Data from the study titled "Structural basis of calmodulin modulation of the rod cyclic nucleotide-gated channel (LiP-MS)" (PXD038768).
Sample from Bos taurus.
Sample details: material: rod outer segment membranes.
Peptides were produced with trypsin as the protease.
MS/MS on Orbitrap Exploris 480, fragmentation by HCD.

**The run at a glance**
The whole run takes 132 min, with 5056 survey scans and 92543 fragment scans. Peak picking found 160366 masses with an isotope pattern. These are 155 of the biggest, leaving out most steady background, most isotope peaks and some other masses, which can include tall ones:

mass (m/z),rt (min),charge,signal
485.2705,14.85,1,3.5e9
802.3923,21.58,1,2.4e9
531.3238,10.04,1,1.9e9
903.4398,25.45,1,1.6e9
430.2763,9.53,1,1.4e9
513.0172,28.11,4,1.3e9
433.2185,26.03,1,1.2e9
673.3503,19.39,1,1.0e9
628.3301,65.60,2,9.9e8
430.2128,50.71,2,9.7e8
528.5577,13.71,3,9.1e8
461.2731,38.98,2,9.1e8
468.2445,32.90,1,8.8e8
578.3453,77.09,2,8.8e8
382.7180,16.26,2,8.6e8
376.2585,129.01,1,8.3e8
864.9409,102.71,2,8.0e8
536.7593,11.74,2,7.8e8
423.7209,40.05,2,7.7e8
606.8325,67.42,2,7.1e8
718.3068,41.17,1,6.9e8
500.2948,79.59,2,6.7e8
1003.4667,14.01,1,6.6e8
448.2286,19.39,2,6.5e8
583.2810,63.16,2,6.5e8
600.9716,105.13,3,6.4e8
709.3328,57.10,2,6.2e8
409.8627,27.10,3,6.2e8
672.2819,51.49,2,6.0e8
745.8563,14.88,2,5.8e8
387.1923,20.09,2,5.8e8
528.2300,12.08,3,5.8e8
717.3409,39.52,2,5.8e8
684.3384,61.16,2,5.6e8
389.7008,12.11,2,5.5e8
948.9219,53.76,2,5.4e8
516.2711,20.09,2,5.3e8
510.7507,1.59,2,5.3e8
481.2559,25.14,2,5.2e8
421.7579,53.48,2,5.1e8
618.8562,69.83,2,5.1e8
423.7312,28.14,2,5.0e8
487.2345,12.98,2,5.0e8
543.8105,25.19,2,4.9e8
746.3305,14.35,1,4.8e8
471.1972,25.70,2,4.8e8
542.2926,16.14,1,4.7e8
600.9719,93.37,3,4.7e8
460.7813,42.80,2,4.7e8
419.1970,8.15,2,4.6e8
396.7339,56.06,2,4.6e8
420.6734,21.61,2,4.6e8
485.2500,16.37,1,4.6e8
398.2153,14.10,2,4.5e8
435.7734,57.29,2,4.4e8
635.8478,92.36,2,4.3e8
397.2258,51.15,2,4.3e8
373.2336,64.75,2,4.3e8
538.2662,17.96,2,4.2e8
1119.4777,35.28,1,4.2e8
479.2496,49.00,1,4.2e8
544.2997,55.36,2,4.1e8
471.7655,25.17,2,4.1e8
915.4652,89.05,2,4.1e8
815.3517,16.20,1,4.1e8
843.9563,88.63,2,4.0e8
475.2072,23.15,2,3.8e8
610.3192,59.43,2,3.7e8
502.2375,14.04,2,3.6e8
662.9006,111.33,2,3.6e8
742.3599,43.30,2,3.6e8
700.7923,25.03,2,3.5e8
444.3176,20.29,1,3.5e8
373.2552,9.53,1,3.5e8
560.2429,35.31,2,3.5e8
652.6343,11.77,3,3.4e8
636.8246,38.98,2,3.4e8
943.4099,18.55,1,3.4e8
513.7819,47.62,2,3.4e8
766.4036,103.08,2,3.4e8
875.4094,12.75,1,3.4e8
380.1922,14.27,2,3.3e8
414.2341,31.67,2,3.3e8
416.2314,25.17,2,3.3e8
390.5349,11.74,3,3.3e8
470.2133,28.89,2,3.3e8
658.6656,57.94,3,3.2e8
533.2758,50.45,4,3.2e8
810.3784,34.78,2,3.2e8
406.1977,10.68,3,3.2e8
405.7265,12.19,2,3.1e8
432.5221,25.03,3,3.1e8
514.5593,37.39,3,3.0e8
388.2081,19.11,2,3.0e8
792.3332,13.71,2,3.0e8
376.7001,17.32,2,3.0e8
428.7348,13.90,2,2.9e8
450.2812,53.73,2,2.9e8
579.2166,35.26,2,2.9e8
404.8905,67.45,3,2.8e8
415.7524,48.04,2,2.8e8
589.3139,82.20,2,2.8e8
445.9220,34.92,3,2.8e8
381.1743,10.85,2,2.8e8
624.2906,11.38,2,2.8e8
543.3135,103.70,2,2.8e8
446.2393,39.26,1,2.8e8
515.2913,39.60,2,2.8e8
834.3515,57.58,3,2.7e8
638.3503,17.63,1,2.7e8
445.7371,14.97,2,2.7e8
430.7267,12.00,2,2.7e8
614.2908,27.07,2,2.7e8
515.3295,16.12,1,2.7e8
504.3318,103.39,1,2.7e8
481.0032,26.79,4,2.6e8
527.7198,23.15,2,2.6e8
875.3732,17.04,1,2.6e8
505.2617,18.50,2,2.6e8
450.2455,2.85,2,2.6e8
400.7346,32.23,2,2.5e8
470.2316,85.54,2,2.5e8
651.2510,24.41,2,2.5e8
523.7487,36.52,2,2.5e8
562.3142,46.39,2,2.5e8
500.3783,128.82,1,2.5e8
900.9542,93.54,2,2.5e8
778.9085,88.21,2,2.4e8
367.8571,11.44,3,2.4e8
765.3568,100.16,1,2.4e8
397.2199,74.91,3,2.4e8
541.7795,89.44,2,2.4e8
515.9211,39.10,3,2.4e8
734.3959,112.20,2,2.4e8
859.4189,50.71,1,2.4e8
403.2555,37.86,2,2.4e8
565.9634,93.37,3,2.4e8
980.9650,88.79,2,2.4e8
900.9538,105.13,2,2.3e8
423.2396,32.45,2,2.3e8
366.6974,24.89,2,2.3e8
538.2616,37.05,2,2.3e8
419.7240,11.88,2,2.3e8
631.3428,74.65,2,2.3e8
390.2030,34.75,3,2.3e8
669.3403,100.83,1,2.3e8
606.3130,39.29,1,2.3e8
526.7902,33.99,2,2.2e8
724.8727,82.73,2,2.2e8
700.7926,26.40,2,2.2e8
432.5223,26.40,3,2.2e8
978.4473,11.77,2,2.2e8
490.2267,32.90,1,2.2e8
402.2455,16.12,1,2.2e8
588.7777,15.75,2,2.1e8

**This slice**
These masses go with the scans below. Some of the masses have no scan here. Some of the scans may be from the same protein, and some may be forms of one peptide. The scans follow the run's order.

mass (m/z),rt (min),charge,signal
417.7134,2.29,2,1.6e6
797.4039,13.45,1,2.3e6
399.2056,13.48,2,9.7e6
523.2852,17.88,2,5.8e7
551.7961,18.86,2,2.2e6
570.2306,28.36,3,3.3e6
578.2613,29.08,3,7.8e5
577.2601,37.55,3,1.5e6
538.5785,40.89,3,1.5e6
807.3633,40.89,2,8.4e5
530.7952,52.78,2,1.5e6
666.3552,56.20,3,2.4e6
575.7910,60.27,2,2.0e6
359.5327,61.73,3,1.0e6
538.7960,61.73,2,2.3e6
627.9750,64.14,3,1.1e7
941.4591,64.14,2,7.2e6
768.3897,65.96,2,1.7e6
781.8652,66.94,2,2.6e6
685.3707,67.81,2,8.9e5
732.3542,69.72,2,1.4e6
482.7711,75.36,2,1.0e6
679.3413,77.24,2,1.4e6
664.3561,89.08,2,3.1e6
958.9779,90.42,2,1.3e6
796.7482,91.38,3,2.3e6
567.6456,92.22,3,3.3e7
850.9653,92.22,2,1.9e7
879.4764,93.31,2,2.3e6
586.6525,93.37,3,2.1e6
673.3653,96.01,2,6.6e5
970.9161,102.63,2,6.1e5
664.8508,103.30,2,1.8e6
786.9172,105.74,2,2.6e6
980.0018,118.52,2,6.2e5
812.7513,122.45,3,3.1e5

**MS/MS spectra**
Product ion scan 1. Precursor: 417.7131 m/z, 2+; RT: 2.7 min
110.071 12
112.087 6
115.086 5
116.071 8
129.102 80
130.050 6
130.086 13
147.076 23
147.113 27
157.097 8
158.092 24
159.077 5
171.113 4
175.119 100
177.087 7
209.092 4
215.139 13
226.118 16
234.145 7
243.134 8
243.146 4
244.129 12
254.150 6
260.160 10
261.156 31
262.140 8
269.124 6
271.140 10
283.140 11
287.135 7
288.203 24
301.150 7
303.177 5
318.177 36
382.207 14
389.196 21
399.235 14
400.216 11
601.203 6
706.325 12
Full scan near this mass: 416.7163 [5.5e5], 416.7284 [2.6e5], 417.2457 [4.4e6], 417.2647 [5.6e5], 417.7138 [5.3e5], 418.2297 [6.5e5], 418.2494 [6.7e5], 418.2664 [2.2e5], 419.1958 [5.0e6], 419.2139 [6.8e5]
Marked peaks:
m/z 129.102: y1-H2O
m/z 147.113: y1
m/z 130.086: y1-NH3
m/z 706.325: y6
m/z 244.129: y2-H2O
m/z 262.140: y2
m/z 301.150: y5-H2O^2+
Best match: KSDLEDK [0.45] / KDSELDK [0.25]
Different peptides fit this precursor.
Source protein: small monomeric GTPase (RALA, Q3ZCK2), if the peptide is right

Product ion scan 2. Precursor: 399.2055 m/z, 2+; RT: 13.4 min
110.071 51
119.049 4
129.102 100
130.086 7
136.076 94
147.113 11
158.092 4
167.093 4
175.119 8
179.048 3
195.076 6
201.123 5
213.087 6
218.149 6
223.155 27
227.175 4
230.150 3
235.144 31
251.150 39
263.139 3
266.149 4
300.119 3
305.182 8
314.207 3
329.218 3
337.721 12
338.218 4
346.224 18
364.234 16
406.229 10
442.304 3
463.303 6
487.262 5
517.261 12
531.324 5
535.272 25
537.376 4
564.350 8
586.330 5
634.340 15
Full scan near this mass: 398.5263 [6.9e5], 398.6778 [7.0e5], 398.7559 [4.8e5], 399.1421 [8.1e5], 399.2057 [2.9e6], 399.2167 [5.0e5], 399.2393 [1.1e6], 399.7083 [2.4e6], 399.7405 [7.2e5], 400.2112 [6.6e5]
Marked peaks:
m/z 129.102: y1-H2O
m/z 136.076: imm. Y
m/z 235.144: a2
m/z 535.272: y5
m/z 634.340: y6
m/z 517.261: y5-H2O
m/z 147.113: y1
m/z 406.229: y4
m/z 305.182: y3
m/z 130.086: y1-NH3
m/z 218.149: y2
m/z 201.123: y2-NH3
m/z 263.139: b2
Best match: YVETSAK [0.99]
Source protein: small monomeric GTPase (RALA, Q3ZCK2)

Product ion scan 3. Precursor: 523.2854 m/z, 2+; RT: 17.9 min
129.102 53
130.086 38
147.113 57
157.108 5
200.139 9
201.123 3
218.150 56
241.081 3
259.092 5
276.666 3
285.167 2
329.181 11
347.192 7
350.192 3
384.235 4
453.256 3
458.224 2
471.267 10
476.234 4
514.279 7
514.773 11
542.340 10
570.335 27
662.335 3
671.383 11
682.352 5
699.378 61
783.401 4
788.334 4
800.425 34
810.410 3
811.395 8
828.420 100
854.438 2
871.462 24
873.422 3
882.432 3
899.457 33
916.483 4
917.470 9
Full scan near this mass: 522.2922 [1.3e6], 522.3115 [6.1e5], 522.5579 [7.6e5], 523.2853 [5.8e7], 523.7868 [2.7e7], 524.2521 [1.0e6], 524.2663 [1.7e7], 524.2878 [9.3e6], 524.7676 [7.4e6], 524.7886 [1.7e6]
Marked peaks:
m/z 828.420: b7
m/z 699.378: b6
m/z 147.113: y1
m/z 218.150: y2
m/z 129.102: y1-H2O
m/z 130.086: y1-NH3
m/z 800.425: a7
m/z 899.457: b8
m/z 570.335: b5
m/z 871.462: a8
m/z 329.181: y3-H2O
m/z 514.773: prec-NH3^2+
m/z 671.383: a6
m/z 542.340: a5
m/z 471.267: b4
m/z 200.139: y2-H2O
m/z 811.395: b7-NH3
m/z 514.279: prec-H2O^2+
m/z 347.192: y3
m/z 682.352: b6-NH3
m/z 259.092: internal EE
m/z 476.234: y4
m/z 384.235: b3
m/z 350.192: b6^2+
m/z 453.256: b4-H2O
m/z 662.335: y6
m/z 201.123: y2-NH3
m/z 810.410: b7-H2O
m/z 241.081: internal EE-H2O
m/z 276.666: b5-H2O^2+
m/z 882.432: b8-NH3
m/z 458.224: y4-H2O
m/z 285.167: b2
Best match: RQVSVEEAK [0.99]
Source protein: small monomeric GTPase (RALA, Q3ZCK2)

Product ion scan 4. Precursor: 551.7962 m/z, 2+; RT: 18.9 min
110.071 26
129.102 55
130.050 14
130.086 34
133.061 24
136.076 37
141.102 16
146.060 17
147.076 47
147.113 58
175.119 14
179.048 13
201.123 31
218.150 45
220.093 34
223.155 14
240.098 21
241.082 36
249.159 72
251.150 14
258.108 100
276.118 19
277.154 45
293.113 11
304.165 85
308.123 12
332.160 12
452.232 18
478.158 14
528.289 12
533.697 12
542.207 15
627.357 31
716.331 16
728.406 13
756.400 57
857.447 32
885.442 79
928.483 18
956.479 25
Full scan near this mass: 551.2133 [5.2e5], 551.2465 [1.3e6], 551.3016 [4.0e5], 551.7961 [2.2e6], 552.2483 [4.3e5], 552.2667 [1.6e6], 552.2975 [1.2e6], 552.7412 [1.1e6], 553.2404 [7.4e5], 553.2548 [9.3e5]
Marked peaks:
m/z 885.442: b7
m/z 147.113: y1
m/z 756.400: b6
m/z 129.102: y1-H2O
m/z 218.150: y2
m/z 130.086: y1-NH3
m/z 857.447: a7
m/z 627.357: b5
m/z 201.123: y2-NH3
m/z 956.479: b8
m/z 928.483: a8
m/z 728.406: a6
m/z 528.289: b4
Best match: [+57.0215]-RQVSVEEAK [0.45]
Source protein: small monomeric GTPase (RALA, Q3ZCK2), if the peptide is right

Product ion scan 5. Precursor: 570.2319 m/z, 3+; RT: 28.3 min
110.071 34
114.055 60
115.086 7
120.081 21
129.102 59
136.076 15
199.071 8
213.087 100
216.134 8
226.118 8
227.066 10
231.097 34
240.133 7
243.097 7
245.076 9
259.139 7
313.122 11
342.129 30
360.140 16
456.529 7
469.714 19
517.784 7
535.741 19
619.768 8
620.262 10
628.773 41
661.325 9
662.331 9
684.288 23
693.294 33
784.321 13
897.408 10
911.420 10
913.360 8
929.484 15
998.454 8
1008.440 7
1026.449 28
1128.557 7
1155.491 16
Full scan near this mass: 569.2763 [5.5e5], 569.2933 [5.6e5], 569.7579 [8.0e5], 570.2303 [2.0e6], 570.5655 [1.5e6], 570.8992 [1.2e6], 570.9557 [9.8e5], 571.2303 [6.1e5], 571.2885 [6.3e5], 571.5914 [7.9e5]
Marked peaks: -
Best match: none found

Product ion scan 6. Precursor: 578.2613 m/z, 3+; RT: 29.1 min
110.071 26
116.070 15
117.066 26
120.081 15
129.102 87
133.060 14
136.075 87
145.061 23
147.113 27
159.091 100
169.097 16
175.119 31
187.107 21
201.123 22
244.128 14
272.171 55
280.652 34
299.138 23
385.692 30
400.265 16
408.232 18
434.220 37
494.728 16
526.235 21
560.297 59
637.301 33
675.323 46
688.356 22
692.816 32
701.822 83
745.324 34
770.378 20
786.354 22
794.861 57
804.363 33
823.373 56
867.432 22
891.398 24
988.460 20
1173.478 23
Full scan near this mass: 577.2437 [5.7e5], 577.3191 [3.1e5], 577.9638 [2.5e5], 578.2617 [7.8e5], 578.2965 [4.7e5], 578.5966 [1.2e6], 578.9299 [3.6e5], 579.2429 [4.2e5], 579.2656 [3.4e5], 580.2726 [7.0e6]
Marked peaks:
m/z 159.091: imm. W
m/z 701.822: y11^2+
m/z 560.297: y4
m/z 794.861: y12^2+
m/z 823.373: y13^2+
m/z 272.171: y2
m/z 675.323: y5
m/z 280.652: y4^2+
m/z 745.324: b6
m/z 804.363: y6
m/z 637.301: y10^2+
m/z 692.816: y11-H2O^2+
m/z 175.119: y1
m/z 117.066: a2
m/z 891.398: y7
m/z 1173.478: b10
m/z 145.061: b2
m/z 786.354: y6-H2O
m/z 494.728: y8^2+
m/z 400.265: y3
Best match: SGWEREPSEDC[+57.0215]KPR [0.99]
Source protein: Catenin delta 1 (CTNND1, A0ABI0NUK1)

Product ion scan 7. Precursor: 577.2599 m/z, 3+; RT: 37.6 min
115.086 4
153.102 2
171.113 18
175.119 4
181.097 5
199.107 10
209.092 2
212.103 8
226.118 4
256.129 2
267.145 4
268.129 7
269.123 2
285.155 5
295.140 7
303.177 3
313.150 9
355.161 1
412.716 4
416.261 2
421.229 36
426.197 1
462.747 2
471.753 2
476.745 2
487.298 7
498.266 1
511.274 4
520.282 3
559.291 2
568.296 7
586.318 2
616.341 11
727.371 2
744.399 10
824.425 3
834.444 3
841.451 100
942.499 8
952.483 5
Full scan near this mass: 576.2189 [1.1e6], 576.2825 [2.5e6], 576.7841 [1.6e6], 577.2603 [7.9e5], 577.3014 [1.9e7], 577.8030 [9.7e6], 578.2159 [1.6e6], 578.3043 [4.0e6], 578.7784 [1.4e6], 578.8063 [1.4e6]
Marked peaks:
m/z 285.155: y6-NH3^2+
m/z 586.318: y6
Best match: GHIISDGGC[+57.0215]SC[+57.0215]PGDVAK [0.55]
Source protein: GMP reductase 2 (GMPR2, Q32L93), if the peptide is right
Apparently also in the isolation window: GGPTPQEAIQR (2+, m/z 577.30): y1 175.119, b3 212.103, y2 303.177, b4 313.150, y3 416.261, y4 487.298, y5 616.341, y6 744.399, y7 841.451, y8 942.499

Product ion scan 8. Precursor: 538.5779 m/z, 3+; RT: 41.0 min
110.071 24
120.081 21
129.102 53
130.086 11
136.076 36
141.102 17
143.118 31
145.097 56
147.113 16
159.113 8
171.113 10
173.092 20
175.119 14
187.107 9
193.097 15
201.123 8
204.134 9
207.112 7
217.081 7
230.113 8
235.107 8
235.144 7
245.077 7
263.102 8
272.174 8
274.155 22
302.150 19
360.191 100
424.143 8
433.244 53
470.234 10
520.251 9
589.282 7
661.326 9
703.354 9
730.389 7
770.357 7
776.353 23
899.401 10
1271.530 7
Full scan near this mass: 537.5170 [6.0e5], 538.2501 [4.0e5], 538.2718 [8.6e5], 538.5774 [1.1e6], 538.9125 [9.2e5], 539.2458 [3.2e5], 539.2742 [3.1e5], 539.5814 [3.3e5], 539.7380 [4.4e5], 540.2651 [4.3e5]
Marked peaks:
m/z 145.097: a2
m/z 129.102: y1-H2O
m/z 110.071: imm. H
m/z 173.092: b2
m/z 147.113: y1
m/z 130.086: y1-NH3
m/z 899.401: y7
m/z 470.234: y4
m/z 204.134: y2
m/z 187.107: y2-NH3
m/z 230.113: b3
m/z 1271.530: y10
m/z 770.357: y6
Best match: TAGIDEQENWHEGK [0.99]
Source protein: Cytosol aminopeptidase (LAP3, P00727)

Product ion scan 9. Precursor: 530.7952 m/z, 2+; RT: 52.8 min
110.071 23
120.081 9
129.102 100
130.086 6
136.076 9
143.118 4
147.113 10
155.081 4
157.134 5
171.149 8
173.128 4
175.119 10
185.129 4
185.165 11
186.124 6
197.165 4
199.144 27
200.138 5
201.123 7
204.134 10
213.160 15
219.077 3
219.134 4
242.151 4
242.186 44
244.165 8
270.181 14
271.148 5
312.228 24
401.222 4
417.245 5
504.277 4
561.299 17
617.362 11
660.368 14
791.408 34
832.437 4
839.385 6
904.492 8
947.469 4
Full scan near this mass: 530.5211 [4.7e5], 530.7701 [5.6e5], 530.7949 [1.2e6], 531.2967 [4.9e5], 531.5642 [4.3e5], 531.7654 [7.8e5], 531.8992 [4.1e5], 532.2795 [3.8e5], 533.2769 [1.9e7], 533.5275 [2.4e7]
Marked peaks:
m/z 129.102: a1
m/z 242.186: a2
m/z 791.408: y9
m/z 561.299: y7
m/z 270.181: b2
m/z 660.368: y8
m/z 147.113: y1
m/z 204.134: y2
m/z 904.492: y10
m/z 130.086: y1-NH3
m/z 186.124: y2-H2O
m/z 417.245: y5
m/z 401.222: b3
m/z 504.277: y6
Best match: [+57.0215]-VIMVGSGGVGK [0.85]
Source protein: small monomeric GTPase (RALA, Q3ZCK2)

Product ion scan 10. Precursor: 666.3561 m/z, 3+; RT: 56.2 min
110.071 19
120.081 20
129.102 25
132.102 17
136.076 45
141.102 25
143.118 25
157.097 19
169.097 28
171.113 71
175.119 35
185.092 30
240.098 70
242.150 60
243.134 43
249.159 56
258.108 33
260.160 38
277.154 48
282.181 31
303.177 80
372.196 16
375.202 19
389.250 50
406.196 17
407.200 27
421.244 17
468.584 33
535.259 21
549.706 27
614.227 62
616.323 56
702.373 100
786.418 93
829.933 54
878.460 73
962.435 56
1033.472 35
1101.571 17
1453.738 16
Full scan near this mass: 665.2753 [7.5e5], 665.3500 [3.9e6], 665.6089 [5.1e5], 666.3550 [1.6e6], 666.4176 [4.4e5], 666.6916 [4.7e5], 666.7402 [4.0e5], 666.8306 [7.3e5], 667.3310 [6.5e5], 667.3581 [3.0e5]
Marked peaks:
m/z 702.373: y13^2+
m/z 786.418: y15^2+
m/z 303.177: y2
m/z 878.460: y17^2+
m/z 171.113: b2
m/z 242.150: b3
m/z 829.933: y16^2+
m/z 175.119: y1
m/z 282.181: internal PAL
m/z 185.092: internal PS
m/z 169.097: internal AP
m/z 141.102: internal AP-CO
m/z 143.118: a2
m/z 157.097: internal PS-CO
Best match: VAAPSPAPGPALRPAPEDQR [0.90]
Source protein: Paralemmin-1 (PALM, F1N3Q4)

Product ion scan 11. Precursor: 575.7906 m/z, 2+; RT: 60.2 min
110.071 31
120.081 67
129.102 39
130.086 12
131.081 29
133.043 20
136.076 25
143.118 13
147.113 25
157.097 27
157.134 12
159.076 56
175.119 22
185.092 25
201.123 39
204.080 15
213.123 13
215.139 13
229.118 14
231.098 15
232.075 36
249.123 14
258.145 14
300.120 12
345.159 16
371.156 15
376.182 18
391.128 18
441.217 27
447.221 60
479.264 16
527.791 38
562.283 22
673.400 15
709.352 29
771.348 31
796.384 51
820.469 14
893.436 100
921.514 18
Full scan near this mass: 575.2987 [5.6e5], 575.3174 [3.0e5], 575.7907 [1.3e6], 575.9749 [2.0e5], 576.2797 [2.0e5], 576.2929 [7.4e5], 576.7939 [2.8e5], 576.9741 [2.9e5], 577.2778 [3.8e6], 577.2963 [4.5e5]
Marked peaks:
m/z 893.436: y8
m/z 120.081: imm. F
m/z 447.221: y8^2+
m/z 159.076: b2
m/z 796.384: y7
m/z 129.102: y1-H2O
m/z 709.352: y6
m/z 131.081: a2
m/z 157.097: internal PS-CO
m/z 185.092: internal PS
m/z 147.113: y1
m/z 562.283: y5
m/z 376.182: y3
m/z 258.145: b3
m/z 130.086: y1-NH3
Best match: SAVPSFSVNDK [0.99]
Source protein: Bardet-Biedl syndrome 7 protein homolog (BBS7, F1MB52)

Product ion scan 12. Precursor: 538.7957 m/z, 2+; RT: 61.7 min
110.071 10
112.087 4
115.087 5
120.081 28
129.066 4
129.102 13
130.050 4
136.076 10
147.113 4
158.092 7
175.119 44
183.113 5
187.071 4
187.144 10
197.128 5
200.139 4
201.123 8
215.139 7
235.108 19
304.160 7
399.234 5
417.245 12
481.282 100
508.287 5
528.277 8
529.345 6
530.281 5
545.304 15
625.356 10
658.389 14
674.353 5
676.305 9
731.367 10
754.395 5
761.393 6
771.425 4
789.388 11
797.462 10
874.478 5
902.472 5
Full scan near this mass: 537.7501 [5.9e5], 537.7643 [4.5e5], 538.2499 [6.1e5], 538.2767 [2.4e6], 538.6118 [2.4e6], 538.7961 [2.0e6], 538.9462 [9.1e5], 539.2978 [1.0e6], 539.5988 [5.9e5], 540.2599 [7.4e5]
Marked peaks:
m/z 481.282: y7^2+
m/z 175.119: y1
m/z 120.081: imm. F
m/z 235.108: a2
m/z 658.389: y5
m/z 789.388: b6
m/z 797.462: y6-NH3
m/z 676.305: b5
m/z 158.092: y1-NH3
m/z 529.345: y4
m/z 761.393: a6
m/z 530.281: prec-NH3^2+
m/z 874.478: a7
m/z 902.472: b7
m/z 399.234: y6-NH3^2+
m/z 112.087: imm. R-NH3
Best match: DFREQILR [0.99]
Source protein: small monomeric GTPase (RALA, Q3ZCK2)

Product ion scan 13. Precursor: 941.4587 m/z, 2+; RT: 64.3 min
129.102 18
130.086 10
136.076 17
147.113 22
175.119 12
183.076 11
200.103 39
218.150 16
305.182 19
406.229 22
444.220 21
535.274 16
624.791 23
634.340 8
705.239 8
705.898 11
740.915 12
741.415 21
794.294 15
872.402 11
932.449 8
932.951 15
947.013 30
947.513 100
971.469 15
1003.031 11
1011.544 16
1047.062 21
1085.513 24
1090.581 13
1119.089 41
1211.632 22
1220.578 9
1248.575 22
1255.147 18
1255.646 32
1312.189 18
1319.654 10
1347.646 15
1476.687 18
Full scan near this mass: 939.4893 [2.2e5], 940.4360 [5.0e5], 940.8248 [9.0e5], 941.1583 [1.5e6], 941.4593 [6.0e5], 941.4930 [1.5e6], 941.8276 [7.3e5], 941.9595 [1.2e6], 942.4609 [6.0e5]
Relative to scan 2, this peptide measures about 1084.51 Da heavier. The peaks in common include scan 2's y1, y2, y3, y4, y5 and y6. Shifted by that mass: scan 2's b2 to 1347.646 (b11 here).
Marked peaks:
m/z 1085.513: b9
m/z 624.791: b10^2+
m/z 1248.575: b10
m/z 406.229: y4
m/z 147.113: y1
m/z 444.220: b4
m/z 305.182: y3
m/z 129.102: y1-H2O
m/z 1476.687: b12
m/z 136.076: imm. Y
m/z 535.274: y5
m/z 218.150: y2
m/z 932.951: prec-NH3^2+
m/z 1347.646: b11
m/z 971.469: b8
m/z 872.402: b7
m/z 130.086: y1-NH3
m/z 1319.654: a11
m/z 1220.578: a10
m/z 634.340: y6
m/z 932.449: prec-H2O^2+
Best match: TRADQWNVNYVETSAK [0.99]
Source protein: small monomeric GTPase (RALA, Q3ZCK2)

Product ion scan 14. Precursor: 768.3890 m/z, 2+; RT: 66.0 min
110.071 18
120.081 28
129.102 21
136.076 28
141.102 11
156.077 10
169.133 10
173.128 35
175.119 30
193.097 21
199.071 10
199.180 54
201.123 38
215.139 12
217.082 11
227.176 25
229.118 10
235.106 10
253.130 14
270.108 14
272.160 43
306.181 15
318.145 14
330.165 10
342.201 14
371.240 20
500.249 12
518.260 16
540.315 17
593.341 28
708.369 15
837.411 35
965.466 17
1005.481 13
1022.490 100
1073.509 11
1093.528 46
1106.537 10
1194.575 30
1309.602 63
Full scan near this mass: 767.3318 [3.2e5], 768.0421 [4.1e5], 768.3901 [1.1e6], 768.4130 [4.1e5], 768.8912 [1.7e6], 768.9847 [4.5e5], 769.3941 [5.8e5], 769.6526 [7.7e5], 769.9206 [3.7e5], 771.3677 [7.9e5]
Marked peaks:
m/z 1022.490: y9
m/z 1309.602: y12
m/z 199.180: a2
m/z 1093.528: y10
m/z 201.123: internal LD-CO
m/z 837.411: y7
m/z 175.119: y1
m/z 1194.575: y11
m/z 593.341: y5
m/z 136.076: imm. Y
m/z 227.176: b2
m/z 965.466: y8
m/z 708.369: y6
m/z 342.201: b3
m/z 217.082: internal DT
m/z 199.071: internal DT-H2O
m/z 235.106: internal YA
m/z 330.165: internal LDT
m/z 229.118: internal LD
Best match: ILDTAGQEDYAAIR [0.99]
Source protein: small monomeric GTPase (RALA, Q3ZCK2)

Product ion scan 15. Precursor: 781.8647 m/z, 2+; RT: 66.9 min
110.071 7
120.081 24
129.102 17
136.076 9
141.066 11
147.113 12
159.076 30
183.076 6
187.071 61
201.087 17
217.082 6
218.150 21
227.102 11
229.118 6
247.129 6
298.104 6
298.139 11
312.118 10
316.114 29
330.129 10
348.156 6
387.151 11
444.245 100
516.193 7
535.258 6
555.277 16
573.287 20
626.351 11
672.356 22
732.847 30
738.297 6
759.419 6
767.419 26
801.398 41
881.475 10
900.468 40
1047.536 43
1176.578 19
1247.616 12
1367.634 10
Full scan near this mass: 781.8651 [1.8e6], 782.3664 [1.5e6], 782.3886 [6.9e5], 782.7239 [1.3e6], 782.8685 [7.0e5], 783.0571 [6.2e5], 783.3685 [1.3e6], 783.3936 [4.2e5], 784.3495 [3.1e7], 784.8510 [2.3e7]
Marked peaks:
m/z 444.245: y4
m/z 187.071: b2
m/z 1047.536: y9
m/z 801.398: y7
m/z 900.468: y8
m/z 159.076: a2
m/z 316.114: b3
m/z 120.081: imm. F
m/z 672.356: y6
m/z 218.150: y2
m/z 573.287: y5
m/z 1176.578: y10
m/z 201.087: internal EA
m/z 129.102: y1-H2O
m/z 555.277: y5-H2O
m/z 147.113: y1
m/z 1247.616: y11
m/z 387.151: b4
m/z 227.102: internal EP
m/z 298.139: internal PEA
m/z 312.118: internal EEA-H2O
m/z 330.129: internal EEA
m/z 516.193: b5
m/z 229.118: internal VE
m/z 298.104: b3-H2O
m/z 183.076: internal EA-H2O
m/z 348.156: internal AEF
Best match: GEEAEFVEVEPEAK [0.99]
Source protein: Sorting and assembly machinery component 50 homolog (SAMM50, Q2HJ55)

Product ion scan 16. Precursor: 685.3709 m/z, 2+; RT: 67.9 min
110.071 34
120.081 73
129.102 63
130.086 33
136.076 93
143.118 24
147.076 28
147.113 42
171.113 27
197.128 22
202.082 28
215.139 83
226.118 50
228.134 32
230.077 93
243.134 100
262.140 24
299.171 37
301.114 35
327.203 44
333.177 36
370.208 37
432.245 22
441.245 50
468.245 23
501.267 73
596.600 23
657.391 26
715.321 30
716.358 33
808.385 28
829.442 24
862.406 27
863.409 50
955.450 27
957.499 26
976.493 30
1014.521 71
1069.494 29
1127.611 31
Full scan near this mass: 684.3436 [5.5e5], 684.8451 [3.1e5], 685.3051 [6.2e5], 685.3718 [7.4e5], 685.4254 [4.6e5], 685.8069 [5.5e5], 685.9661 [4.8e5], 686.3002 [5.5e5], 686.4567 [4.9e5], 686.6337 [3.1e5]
Marked peaks:
m/z 243.134: b2
m/z 215.139: a2
m/z 501.267: y4
m/z 1014.521: y10
m/z 129.102: y1-H2O
m/z 147.113: y1
m/z 299.171: internal ALN
m/z 716.358: y6
m/z 130.086: y1-NH3
m/z 228.134: internal LGG
m/z 1127.611: y11
m/z 957.499: y9
m/z 829.442: y7
Best match: LELGGALNTPQEK [0.99]
Source protein: Bardet-Biedl syndrome 7 protein homolog (BBS7, F1MB52)

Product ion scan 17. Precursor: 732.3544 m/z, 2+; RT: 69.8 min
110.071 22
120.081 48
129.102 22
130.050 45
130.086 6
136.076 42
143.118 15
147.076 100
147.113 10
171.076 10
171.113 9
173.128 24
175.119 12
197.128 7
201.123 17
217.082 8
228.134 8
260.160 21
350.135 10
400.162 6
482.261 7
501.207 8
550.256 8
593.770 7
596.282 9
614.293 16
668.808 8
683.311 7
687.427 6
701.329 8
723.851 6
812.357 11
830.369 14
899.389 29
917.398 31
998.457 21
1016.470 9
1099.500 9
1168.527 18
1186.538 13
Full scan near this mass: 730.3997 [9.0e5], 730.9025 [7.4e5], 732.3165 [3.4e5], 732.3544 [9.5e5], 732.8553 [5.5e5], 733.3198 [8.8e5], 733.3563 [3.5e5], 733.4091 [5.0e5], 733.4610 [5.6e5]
Marked peaks:
m/z 147.076: y1
m/z 120.081: imm. F
m/z 130.050: y1-NH3
m/z 917.398: b8
m/z 899.389: b8-H2O
m/z 173.128: internal LS-CO
m/z 110.071: imm. H
m/z 998.457: b9-H2O
m/z 260.160: y2
m/z 201.123: internal LS
m/z 614.293: b5
m/z 830.369: b7
m/z 1186.538: b11-H2O
m/z 812.357: b7-H2O
m/z 1016.470: b9
m/z 596.282: b5-H2O
m/z 1099.500: b10-H2O
m/z 550.256: b10-H2O^2+
m/z 501.207: b4
m/z 217.082: internal SE
m/z 701.329: b6
m/z 593.770: b11-H2O^2+
m/z 683.311: b6-H2O
m/z 400.162: b3
m/z 723.851: prec-NH3^2+
Best match: FDHTLSESVTSIQ [0.99]
Source protein: Bardet-Biedl syndrome 7 protein homolog (BBS7, F1MB52)

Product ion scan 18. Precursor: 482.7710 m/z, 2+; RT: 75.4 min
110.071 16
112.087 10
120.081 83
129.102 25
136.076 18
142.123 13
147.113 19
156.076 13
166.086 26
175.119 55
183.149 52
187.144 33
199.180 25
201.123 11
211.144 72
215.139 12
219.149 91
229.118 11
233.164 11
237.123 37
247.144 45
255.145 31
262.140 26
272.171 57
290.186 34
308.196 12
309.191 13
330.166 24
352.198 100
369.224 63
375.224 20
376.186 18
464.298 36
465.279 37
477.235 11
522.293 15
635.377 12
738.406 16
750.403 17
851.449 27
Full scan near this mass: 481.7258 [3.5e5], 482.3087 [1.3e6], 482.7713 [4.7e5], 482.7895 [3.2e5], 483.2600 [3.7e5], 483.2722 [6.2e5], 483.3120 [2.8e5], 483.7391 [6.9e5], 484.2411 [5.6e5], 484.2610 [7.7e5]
Marked peaks:
m/z 120.081: imm. F
m/z 187.144: a2
m/z 851.449: y7
m/z 262.140: y2
m/z 129.102: y1-H2O
m/z 330.166: b3
m/z 375.224: y3
m/z 147.113: y1
m/z 376.186: internal DLF
m/z 750.403: y6
m/z 522.293: y4
m/z 635.377: y5
m/z 215.139: b2
m/z 477.235: internal TDLF
Best match: ITDLFIDK [0.99]
Source protein: Bardet-Biedl syndrome 7 protein homolog (BBS7, F1MB52)

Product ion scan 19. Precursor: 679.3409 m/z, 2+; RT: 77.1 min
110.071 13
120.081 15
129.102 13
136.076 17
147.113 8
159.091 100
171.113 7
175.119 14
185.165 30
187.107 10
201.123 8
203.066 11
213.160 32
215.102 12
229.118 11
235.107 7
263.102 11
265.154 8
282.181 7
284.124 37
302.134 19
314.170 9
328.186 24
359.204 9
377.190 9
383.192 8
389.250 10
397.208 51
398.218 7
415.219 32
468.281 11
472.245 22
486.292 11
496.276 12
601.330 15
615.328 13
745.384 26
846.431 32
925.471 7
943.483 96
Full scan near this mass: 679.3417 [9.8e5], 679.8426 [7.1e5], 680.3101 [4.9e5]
Marked peaks:
m/z 159.091: imm. W
m/z 943.483: y9
m/z 846.431: y8
m/z 745.384: y7
m/z 472.245: y9^2+
m/z 601.330: y5
m/z 175.119: y1
m/z 229.118: b2
m/z 389.250: y3
m/z 201.123: a2
m/z 925.471: y9-H2O
Best match: IDWPTGSPDTIR [0.99]
Source protein: Synaptobrevin homolog YKT6 (YKT6, Q3T000)

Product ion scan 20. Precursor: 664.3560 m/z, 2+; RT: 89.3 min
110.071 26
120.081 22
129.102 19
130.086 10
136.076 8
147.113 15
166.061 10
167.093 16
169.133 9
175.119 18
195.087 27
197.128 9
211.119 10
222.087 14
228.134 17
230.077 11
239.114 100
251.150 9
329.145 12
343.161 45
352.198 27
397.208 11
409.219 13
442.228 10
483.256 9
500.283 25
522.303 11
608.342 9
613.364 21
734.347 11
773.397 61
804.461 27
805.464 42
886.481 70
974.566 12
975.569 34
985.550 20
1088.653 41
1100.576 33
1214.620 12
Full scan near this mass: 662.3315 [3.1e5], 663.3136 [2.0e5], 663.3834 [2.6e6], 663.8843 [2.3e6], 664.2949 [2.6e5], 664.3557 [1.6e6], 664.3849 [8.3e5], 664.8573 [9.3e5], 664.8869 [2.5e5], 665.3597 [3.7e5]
Marked peaks:
m/z 886.481: y7
m/z 773.397: y6
m/z 343.161: b3
m/z 1100.576: y9
m/z 500.283: y4
m/z 613.364: y5
m/z 985.550: y8
m/z 175.119: y1
m/z 228.134: b2
m/z 1214.620: y10
m/z 329.145: internal NDV
m/z 442.228: b4
m/z 483.256: y4-NH3
Best match: INDVIC[+57.0215]LPVER [0.99]
Source protein: Bardet-Biedl syndrome 7 protein homolog (BBS7, F1MB52)
Apparently also in the isolation window: THLGLPVFNTVK (2+, m/z 663.38): y1 147.113, b2 239.114, b3 352.198, b4 409.219, b5 522.303, y5 608.342, y7 804.461, y9 974.566

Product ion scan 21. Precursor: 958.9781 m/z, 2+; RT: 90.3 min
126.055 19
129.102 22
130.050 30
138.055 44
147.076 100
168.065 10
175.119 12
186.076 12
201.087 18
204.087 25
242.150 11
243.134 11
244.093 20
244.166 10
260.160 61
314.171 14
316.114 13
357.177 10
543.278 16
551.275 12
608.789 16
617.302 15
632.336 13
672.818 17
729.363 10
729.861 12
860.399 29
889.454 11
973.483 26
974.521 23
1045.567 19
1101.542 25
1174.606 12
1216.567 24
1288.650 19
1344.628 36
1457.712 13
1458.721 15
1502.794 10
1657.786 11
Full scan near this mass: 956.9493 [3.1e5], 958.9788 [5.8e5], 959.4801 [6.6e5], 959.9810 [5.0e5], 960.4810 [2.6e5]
Marked peaks:
m/z 974.521: y10
m/z 1045.567: y11
m/z 1288.650: y13
m/z 632.336: y6
m/z 316.114: b3
m/z 175.119: y1
m/z 1174.606: y12
m/z 1502.794: y15
Best match: ADEVTLNEAGSVVGAVETR [0.90]
Source protein: Paralemmin-1 (PALM, F1N3Q4)

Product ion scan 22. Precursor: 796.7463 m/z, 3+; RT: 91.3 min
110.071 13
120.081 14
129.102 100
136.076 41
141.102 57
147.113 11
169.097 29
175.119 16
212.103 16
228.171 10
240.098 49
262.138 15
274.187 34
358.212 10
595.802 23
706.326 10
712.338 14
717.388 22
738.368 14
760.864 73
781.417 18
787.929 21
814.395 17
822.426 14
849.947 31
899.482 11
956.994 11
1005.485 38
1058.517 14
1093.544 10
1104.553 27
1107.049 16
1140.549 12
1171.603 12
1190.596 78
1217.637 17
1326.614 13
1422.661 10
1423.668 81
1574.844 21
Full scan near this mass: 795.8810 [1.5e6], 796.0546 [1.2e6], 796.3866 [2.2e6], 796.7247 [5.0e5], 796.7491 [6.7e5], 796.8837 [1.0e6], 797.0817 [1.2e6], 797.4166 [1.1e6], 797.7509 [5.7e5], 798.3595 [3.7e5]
Marked peaks:
m/z 129.102: y1-H2O
m/z 1005.485: y9
m/z 1104.553: y10
m/z 1574.844: y14
m/z 787.929: y14^2+
m/z 814.395: b7
m/z 1217.637: y11
m/z 262.138: y2
m/z 1058.517: b9
m/z 120.081: imm. F
m/z 1171.603: b10
m/z 147.113: y1
m/z 358.212: internal PFL
m/z 706.326: y6
m/z 228.171: b2
Best match: VKEDENVPFLLVGNKSDLEDK [0.90]
Source protein: small monomeric GTPase (RALA, Q3ZCK2)

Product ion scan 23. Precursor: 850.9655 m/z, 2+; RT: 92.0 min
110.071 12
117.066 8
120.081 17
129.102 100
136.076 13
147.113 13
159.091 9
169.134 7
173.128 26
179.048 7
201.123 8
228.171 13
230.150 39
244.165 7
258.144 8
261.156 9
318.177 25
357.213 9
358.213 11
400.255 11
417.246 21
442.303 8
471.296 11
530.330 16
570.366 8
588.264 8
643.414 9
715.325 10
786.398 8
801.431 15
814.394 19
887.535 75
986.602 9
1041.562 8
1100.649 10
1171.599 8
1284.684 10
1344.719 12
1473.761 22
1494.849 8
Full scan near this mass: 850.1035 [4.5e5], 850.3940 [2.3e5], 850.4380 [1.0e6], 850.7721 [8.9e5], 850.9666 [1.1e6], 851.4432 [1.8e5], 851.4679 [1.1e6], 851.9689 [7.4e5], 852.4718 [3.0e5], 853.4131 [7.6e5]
Relative to scan 22, this peptide measures about 687.30 Da lighter. Shared peaks include scan 22's b2, b7, b10 and y1. Moved by the same mass: that scan's y9 to 318.177 (y3 here), y10 to 417.246 (y4 here), y11 to 530.330 (y5 here), y14 to 887.535 (y8 here).
Marked peaks:
m/z 129.102: y1-H2O
m/z 887.535: y8
m/z 230.150: internal KE-CO
m/z 318.177: y3
m/z 1473.761: y13
m/z 417.246: y4
m/z 814.394: b7
m/z 120.081: imm. F
m/z 530.330: y5
m/z 801.431: y14^2+
m/z 147.113: y1
m/z 228.171: b2
m/z 1344.719: y12
m/z 471.296: internal PFLL
m/z 358.213: internal PFL
m/z 1100.649: y10
m/z 1284.684: b11
m/z 715.325: b6
m/z 986.602: y9
m/z 643.414: y6
m/z 357.213: b3
m/z 261.156: y2
m/z 570.366: internal PFLLV
m/z 258.144: internal KE
m/z 786.398: a7
m/z 1171.599: b10
Best match: VKEDENVPFLLVGNK [0.99]
Source protein: small monomeric GTPase (RALA, Q3ZCK2)

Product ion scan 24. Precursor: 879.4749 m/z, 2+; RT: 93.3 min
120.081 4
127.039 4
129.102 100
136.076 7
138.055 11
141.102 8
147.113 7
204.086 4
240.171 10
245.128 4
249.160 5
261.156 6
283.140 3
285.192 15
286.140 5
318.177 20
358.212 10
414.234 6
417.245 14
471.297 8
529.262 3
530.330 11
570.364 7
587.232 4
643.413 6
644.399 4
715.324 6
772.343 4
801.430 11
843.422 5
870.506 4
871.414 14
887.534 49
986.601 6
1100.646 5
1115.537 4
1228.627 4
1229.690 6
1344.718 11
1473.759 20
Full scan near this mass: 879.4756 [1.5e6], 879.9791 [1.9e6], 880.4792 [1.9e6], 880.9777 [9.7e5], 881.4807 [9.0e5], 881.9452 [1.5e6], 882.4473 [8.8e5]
Relative to scan 23, this peptide measures about 57.02 Da heavier. The peaks in common include that scan's y5, y6, y8, y9, y10, y12, y13 and y14^2+. Moved by the same mass: that scan's b2 to 285.192, b3 to 414.234, b6 to 772.343, b7 to 871.414, b10 to 1228.627.
Marked peaks:
m/z 129.102: a1
m/z 887.534: y8
m/z 1473.759: y13
m/z 318.177: y3
m/z 285.192: b2
m/z 417.245: y4
m/z 871.414: b7
m/z 530.330: y5
m/z 1344.718: y12
m/z 801.430: y14^2+
m/z 358.212: internal PFL
m/z 471.297: internal PFLL
m/z 147.113: y1
m/z 570.364: internal PFLLV
m/z 261.156: y2
m/z 643.413: y6
m/z 414.234: b3
m/z 986.601: y9
m/z 1229.690: y11
m/z 843.422: a7
m/z 1100.646: y10
m/z 1228.627: b10
m/z 245.128: internal PF
m/z 120.081: imm. F
m/z 1115.537: b9
m/z 870.506: y8-NH3
m/z 772.343: b6
m/z 529.262: b4
Best match: [+57.0215]-VKEDENVPFLLVGNK [0.85]
Source protein: small monomeric GTPase (RALA, Q3ZCK2)

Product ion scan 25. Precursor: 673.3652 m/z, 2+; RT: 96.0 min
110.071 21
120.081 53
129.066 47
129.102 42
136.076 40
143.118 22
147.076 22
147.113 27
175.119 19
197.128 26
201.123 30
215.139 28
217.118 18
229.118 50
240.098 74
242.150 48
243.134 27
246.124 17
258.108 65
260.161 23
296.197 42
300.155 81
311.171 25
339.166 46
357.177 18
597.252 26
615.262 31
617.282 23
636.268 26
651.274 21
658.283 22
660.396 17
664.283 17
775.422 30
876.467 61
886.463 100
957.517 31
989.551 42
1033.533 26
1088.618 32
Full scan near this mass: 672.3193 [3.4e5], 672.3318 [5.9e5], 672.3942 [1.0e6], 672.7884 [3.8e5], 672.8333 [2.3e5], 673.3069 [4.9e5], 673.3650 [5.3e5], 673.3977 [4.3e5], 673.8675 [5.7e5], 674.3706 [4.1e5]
Marked peaks:
m/z 300.155: internal DAI
m/z 240.098: b2-H2O
m/z 258.108: b2
m/z 876.467: y8
m/z 339.166: b3-H2O
m/z 989.551: y9
m/z 129.102: y1-H2O
m/z 1088.618: y10
m/z 775.422: y7
m/z 147.113: y1
m/z 357.177: b3
m/z 660.396: y6
Best match: EQVLTDITDAIK [0.99]
Source protein: non-specific serine/threonine protein kinase (DCLK1, A0ABI0NV47)

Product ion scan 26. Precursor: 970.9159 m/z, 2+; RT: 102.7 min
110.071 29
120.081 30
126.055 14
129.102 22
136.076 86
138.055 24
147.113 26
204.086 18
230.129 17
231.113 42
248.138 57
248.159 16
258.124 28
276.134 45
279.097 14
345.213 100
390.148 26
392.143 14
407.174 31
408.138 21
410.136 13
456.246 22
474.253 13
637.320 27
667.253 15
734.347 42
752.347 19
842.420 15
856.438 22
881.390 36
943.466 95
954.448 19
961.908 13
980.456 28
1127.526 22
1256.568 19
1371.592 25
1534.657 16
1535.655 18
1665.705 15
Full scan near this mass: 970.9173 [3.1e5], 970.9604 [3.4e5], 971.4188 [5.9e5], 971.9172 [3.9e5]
Marked peaks:
m/z 345.213: y3
m/z 136.076: imm. Y
m/z 248.138: a2
m/z 276.134: b2
m/z 881.390: y7
m/z 407.174: b3
m/z 120.081: imm. F
m/z 258.124: b2-H2O
m/z 980.456: y8
m/z 637.320: y5
m/z 390.148: b3-NH3
m/z 147.113: y1
m/z 1371.592: y11
m/z 129.102: y1-H2O
m/z 1127.526: y9
m/z 456.246: y4-H2O
m/z 408.138: internal YDE
m/z 1256.568: y10
m/z 752.347: y6
m/z 1535.655: y12 isotope
m/z 248.159: y2
m/z 1534.657: y12
m/z 667.253: b5-H2O
m/z 1665.705: y13
m/z 279.097: internal YD
m/z 392.143: internal DEF
m/z 961.908: prec-H2O^2+
m/z 410.136: internal MYD
m/z 474.253: y4
Best match: QFMYDEFVEDYEPTK [0.99]
Source protein: small monomeric GTPase (RALA, Q3ZCK2)

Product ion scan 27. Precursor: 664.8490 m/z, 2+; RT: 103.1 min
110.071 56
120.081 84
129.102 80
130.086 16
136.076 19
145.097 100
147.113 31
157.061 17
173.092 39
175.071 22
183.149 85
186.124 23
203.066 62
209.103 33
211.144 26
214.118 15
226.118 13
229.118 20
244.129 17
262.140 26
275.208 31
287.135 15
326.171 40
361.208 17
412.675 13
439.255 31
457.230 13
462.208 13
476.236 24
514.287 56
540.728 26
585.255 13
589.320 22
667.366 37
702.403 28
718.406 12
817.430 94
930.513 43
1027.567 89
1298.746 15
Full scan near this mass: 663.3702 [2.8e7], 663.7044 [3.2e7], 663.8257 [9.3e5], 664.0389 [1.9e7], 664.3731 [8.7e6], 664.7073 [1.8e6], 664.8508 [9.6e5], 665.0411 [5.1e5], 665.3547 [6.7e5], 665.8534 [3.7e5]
Marked peaks:
m/z 817.430: y7
m/z 1027.567: y9
m/z 129.102: y1-H2O
m/z 203.066: b2
m/z 514.287: y9^2+
m/z 930.513: y8
m/z 326.171: internal PID
m/z 667.366: internal PIDLLD
m/z 439.255: internal PIDL
m/z 147.113: y1
m/z 702.403: y6
m/z 262.140: y2
m/z 476.236: y4
m/z 589.320: y5
m/z 175.071: a2
m/z 244.129: y2-H2O
m/z 361.208: y3
m/z 130.086: y1-NH3
m/z 457.230: internal DLLD
Best match: SDVPIDLLDVDK [0.99]
Source protein: Bardet-Biedl syndrome 7 protein homolog (BBS7, F1MB52)

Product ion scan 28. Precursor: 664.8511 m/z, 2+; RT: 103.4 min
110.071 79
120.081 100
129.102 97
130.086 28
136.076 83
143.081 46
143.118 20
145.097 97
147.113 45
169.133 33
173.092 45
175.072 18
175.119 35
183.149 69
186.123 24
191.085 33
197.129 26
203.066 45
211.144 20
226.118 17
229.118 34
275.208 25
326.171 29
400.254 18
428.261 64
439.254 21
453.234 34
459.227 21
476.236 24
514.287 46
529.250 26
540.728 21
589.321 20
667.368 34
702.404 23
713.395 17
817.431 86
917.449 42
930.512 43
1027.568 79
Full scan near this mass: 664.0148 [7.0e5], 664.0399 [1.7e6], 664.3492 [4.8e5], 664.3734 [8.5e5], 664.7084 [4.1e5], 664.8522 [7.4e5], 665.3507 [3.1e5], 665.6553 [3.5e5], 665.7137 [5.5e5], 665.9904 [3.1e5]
Same precursor as scan 27 and at about the same time. Shared peaks include that scan's y1, y4, y5, y6, y7, y8, y9 and y9^2+.
Marked peaks:
m/z 129.102: y1-H2O
m/z 817.431: y7
m/z 1027.568: y9
m/z 514.287: y9^2+
m/z 147.113: y1
m/z 203.066: b2
m/z 930.512: y8
m/z 667.368: internal PIDLLD
m/z 326.171: internal PID
m/z 130.086: y1-NH3
m/z 476.236: y4
m/z 702.404: y6
m/z 439.254: internal PIDL
m/z 589.321: y5
m/z 175.072: a2
Best match: SDVPIDLLDVDK [0.99]
Source protein: Bardet-Biedl syndrome 7 protein homolog (BBS7, F1MB52)

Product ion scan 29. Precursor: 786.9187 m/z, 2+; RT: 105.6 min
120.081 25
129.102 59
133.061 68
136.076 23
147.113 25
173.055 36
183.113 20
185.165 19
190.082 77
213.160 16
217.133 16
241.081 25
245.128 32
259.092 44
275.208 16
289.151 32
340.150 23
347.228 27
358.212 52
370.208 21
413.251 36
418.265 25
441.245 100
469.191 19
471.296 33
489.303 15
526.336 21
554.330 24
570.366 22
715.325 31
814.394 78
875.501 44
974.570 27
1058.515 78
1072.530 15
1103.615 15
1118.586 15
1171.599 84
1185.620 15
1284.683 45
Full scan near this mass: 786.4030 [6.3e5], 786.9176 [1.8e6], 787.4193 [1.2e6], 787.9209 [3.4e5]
Against scan 23, the neutral mass is about 128.09 Da lighter. The peaks in common include scan 23's b6, b7, b10 and b11. Shifted by that mass: that scan's y2 to 133.061 (y1 here), y3 to 190.082 (y2 here), y4 to 289.151 (y3 here).
Marked peaks:
m/z 1171.599: b10
m/z 814.394: b7
m/z 1058.515: b9
m/z 190.082: y2
m/z 133.061: y1
m/z 358.212: internal PFL
m/z 1284.683: b11
m/z 173.055: y2-NH3
m/z 471.296: internal PFLL
m/z 289.151: y3
m/z 715.325: b6
m/z 120.081: imm. F
m/z 570.366: internal PFLLV
Best match: VKEDENVPFLLVGN [0.99]
Source protein: small monomeric GTPase (RALA, Q3ZCK2)

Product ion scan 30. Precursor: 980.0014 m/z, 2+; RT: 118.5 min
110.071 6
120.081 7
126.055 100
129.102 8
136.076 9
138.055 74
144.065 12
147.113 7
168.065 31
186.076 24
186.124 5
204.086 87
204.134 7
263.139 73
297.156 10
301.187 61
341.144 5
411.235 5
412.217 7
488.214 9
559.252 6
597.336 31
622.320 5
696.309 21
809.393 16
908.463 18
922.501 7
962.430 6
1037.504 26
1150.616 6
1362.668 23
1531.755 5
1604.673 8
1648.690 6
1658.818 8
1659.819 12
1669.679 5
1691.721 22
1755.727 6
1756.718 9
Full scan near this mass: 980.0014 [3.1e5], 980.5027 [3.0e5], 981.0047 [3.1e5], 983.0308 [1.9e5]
Marked peaks:
m/z 301.187: y3
m/z 597.336: y6
m/z 1037.504: b9
m/z 1362.668: b12
m/z 696.309: b6
m/z 908.463: b8
m/z 809.393: b7
m/z 1659.819: b15 isotope
m/z 297.156: internal PAQ
m/z 488.214: b4
m/z 1658.818: b15
m/z 129.102: y1-H2O
m/z 204.134: y2
m/z 147.113: y1
m/z 120.081: imm. F
m/z 412.217: y4-NH3
m/z 922.501: y9
m/z 559.252: b5
m/z 1150.616: y11
m/z 110.071: imm. H
m/z 341.144: b3
m/z 622.320: internal PLDPAQ
m/z 186.124: y2-H2O
m/z 411.235: y4-H2O
Best match: [+42.0106]-SNPFAHLVEPLDPAQPGK [0.99]
Source protein: Cytoplasmic aconitate hydratase (ACO1, Q0VCU1)

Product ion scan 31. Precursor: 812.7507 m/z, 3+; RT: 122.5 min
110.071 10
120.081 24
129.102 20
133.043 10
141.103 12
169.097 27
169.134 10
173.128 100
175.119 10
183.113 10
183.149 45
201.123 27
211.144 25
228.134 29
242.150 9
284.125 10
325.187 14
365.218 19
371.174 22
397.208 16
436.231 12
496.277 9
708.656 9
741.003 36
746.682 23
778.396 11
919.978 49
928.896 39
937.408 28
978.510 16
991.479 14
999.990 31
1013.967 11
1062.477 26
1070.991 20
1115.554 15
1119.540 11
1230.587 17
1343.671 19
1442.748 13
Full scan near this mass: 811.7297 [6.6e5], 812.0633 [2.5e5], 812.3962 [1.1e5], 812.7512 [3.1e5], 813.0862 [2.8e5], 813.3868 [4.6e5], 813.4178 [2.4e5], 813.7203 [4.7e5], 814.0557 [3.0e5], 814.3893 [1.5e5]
Marked peaks:
m/z 919.978: y16^2+
m/z 999.990: y17^2+
m/z 228.134: b2
m/z 120.081: imm. F
m/z 371.174: internal PIC[+57.0215]
m/z 1343.671: y11
m/z 1230.587: y10
m/z 978.510: y8
m/z 397.208: internal PADL
m/z 1115.554: y9
m/z 991.479: y17-NH3^2+
m/z 325.187: b3
m/z 1442.748: y12
m/z 436.231: y3
m/z 175.119: y1
m/z 110.071: imm. H
m/z 133.043: imm. C(cam)
m/z 284.125: internal PAD
m/z 496.277: internal PADLV
Best match: INPIC[+57.0215]PADLVIDHSIQVDFNR [0.99]
Source protein: Cytoplasmic aconitate hydratase (ACO1, Q0VCU1)

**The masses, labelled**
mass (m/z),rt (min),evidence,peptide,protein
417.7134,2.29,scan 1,KSDLEDK (only a guess),"RALA, if the peptide is right"
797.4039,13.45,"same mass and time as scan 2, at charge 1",YVETSAK,RALA
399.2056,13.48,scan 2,YVETSAK,RALA
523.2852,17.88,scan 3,RQVSVEEAK,RALA
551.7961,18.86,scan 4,[+57.0215]-RQVSVEEAK (only a guess),"RALA, if the peptide is right"
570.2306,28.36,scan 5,unassigned,-
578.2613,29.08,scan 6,SGWEREPSEDC[+57.0215]KPR,CTNND1
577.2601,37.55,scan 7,GHIISDGGC[+57.0215]SC[+57.0215]PGDVAK (uncertain),"GMPR2, if the peptide is right"
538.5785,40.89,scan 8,TAGIDEQENWHEGK,LAP3
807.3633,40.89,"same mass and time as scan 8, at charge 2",TAGIDEQENWHEGK,LAP3
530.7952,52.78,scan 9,[+57.0215]-VIMVGSGGVGK,RALA
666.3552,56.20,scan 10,VAAPSPAPGPALRPAPEDQR,PALM
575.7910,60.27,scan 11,SAVPSFSVNDK,BBS7
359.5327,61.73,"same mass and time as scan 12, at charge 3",DFREQILR,RALA
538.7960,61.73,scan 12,DFREQILR,RALA
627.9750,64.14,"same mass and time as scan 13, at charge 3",TRADQWNVNYVETSAK,RALA
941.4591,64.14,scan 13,TRADQWNVNYVETSAK,RALA
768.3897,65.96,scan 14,ILDTAGQEDYAAIR,RALA
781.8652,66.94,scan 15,GEEAEFVEVEPEAK,SAMM50
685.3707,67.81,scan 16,LELGGALNTPQEK,BBS7
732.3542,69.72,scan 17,FDHTLSESVTSIQ,BBS7
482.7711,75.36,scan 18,ITDLFIDK,BBS7
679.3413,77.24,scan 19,IDWPTGSPDTIR,YKT6
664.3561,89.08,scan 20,INDVIC[+57.0215]LPVER,BBS7
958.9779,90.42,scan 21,ADEVTLNEAGSVVGAVETR,PALM
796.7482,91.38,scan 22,VKEDENVPFLLVGNKSDLEDK,RALA
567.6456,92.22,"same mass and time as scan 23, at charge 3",VKEDENVPFLLVGNK,RALA
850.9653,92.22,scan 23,VKEDENVPFLLVGNK,RALA
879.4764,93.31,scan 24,[+57.0215]-VKEDENVPFLLVGNK,RALA
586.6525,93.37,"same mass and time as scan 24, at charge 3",[+57.0215]-VKEDENVPFLLVGNK,RALA
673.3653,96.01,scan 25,EQVLTDITDAIK,DCLK1
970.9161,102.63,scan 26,QFMYDEFVEDYEPTK,RALA
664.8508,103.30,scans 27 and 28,SDVPIDLLDVDK,BBS7
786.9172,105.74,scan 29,VKEDENVPFLLVGN,RALA
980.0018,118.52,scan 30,[+42.0106]-SNPFAHLVEPLDPAQPGK,ACO1
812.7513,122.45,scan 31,INPIC[+57.0215]PADLVIDHSIQVDFNR,ACO1

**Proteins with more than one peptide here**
- Scans 2, 3, 9, 12, 13, 14, 22, 23, 24, 26 and 29: 10 peptides of small monomeric GTPase (RALA, Q3ZCK2). These scans cover residues 17-27, 33-47, 66-79 and 106-159 of its 206 residues. Scans 1 and 4 may belong here too.
- Scans 10 and 21: 2 peptides of Paralemmin-1 (PALM, F1N3Q4). These scans cover residues 113-132 and 240-258 of its 388 residues.
- Scans 11, 16, 17, 18, 20, 27 and 28: 6 peptides of Bardet-Biedl syndrome 7 protein homolog (BBS7, F1MB52). These scans cover residues 69-81, 147-157, 281-293, 374-384, 411-422 and 674-681 of its 715 residues.
- Scans 30 and 31: 2 peptides of Cytoplasmic aconitate hydratase (ACO1, Q0VCU1). These scans cover residues 2-19 and 114-134 of its 889 residues.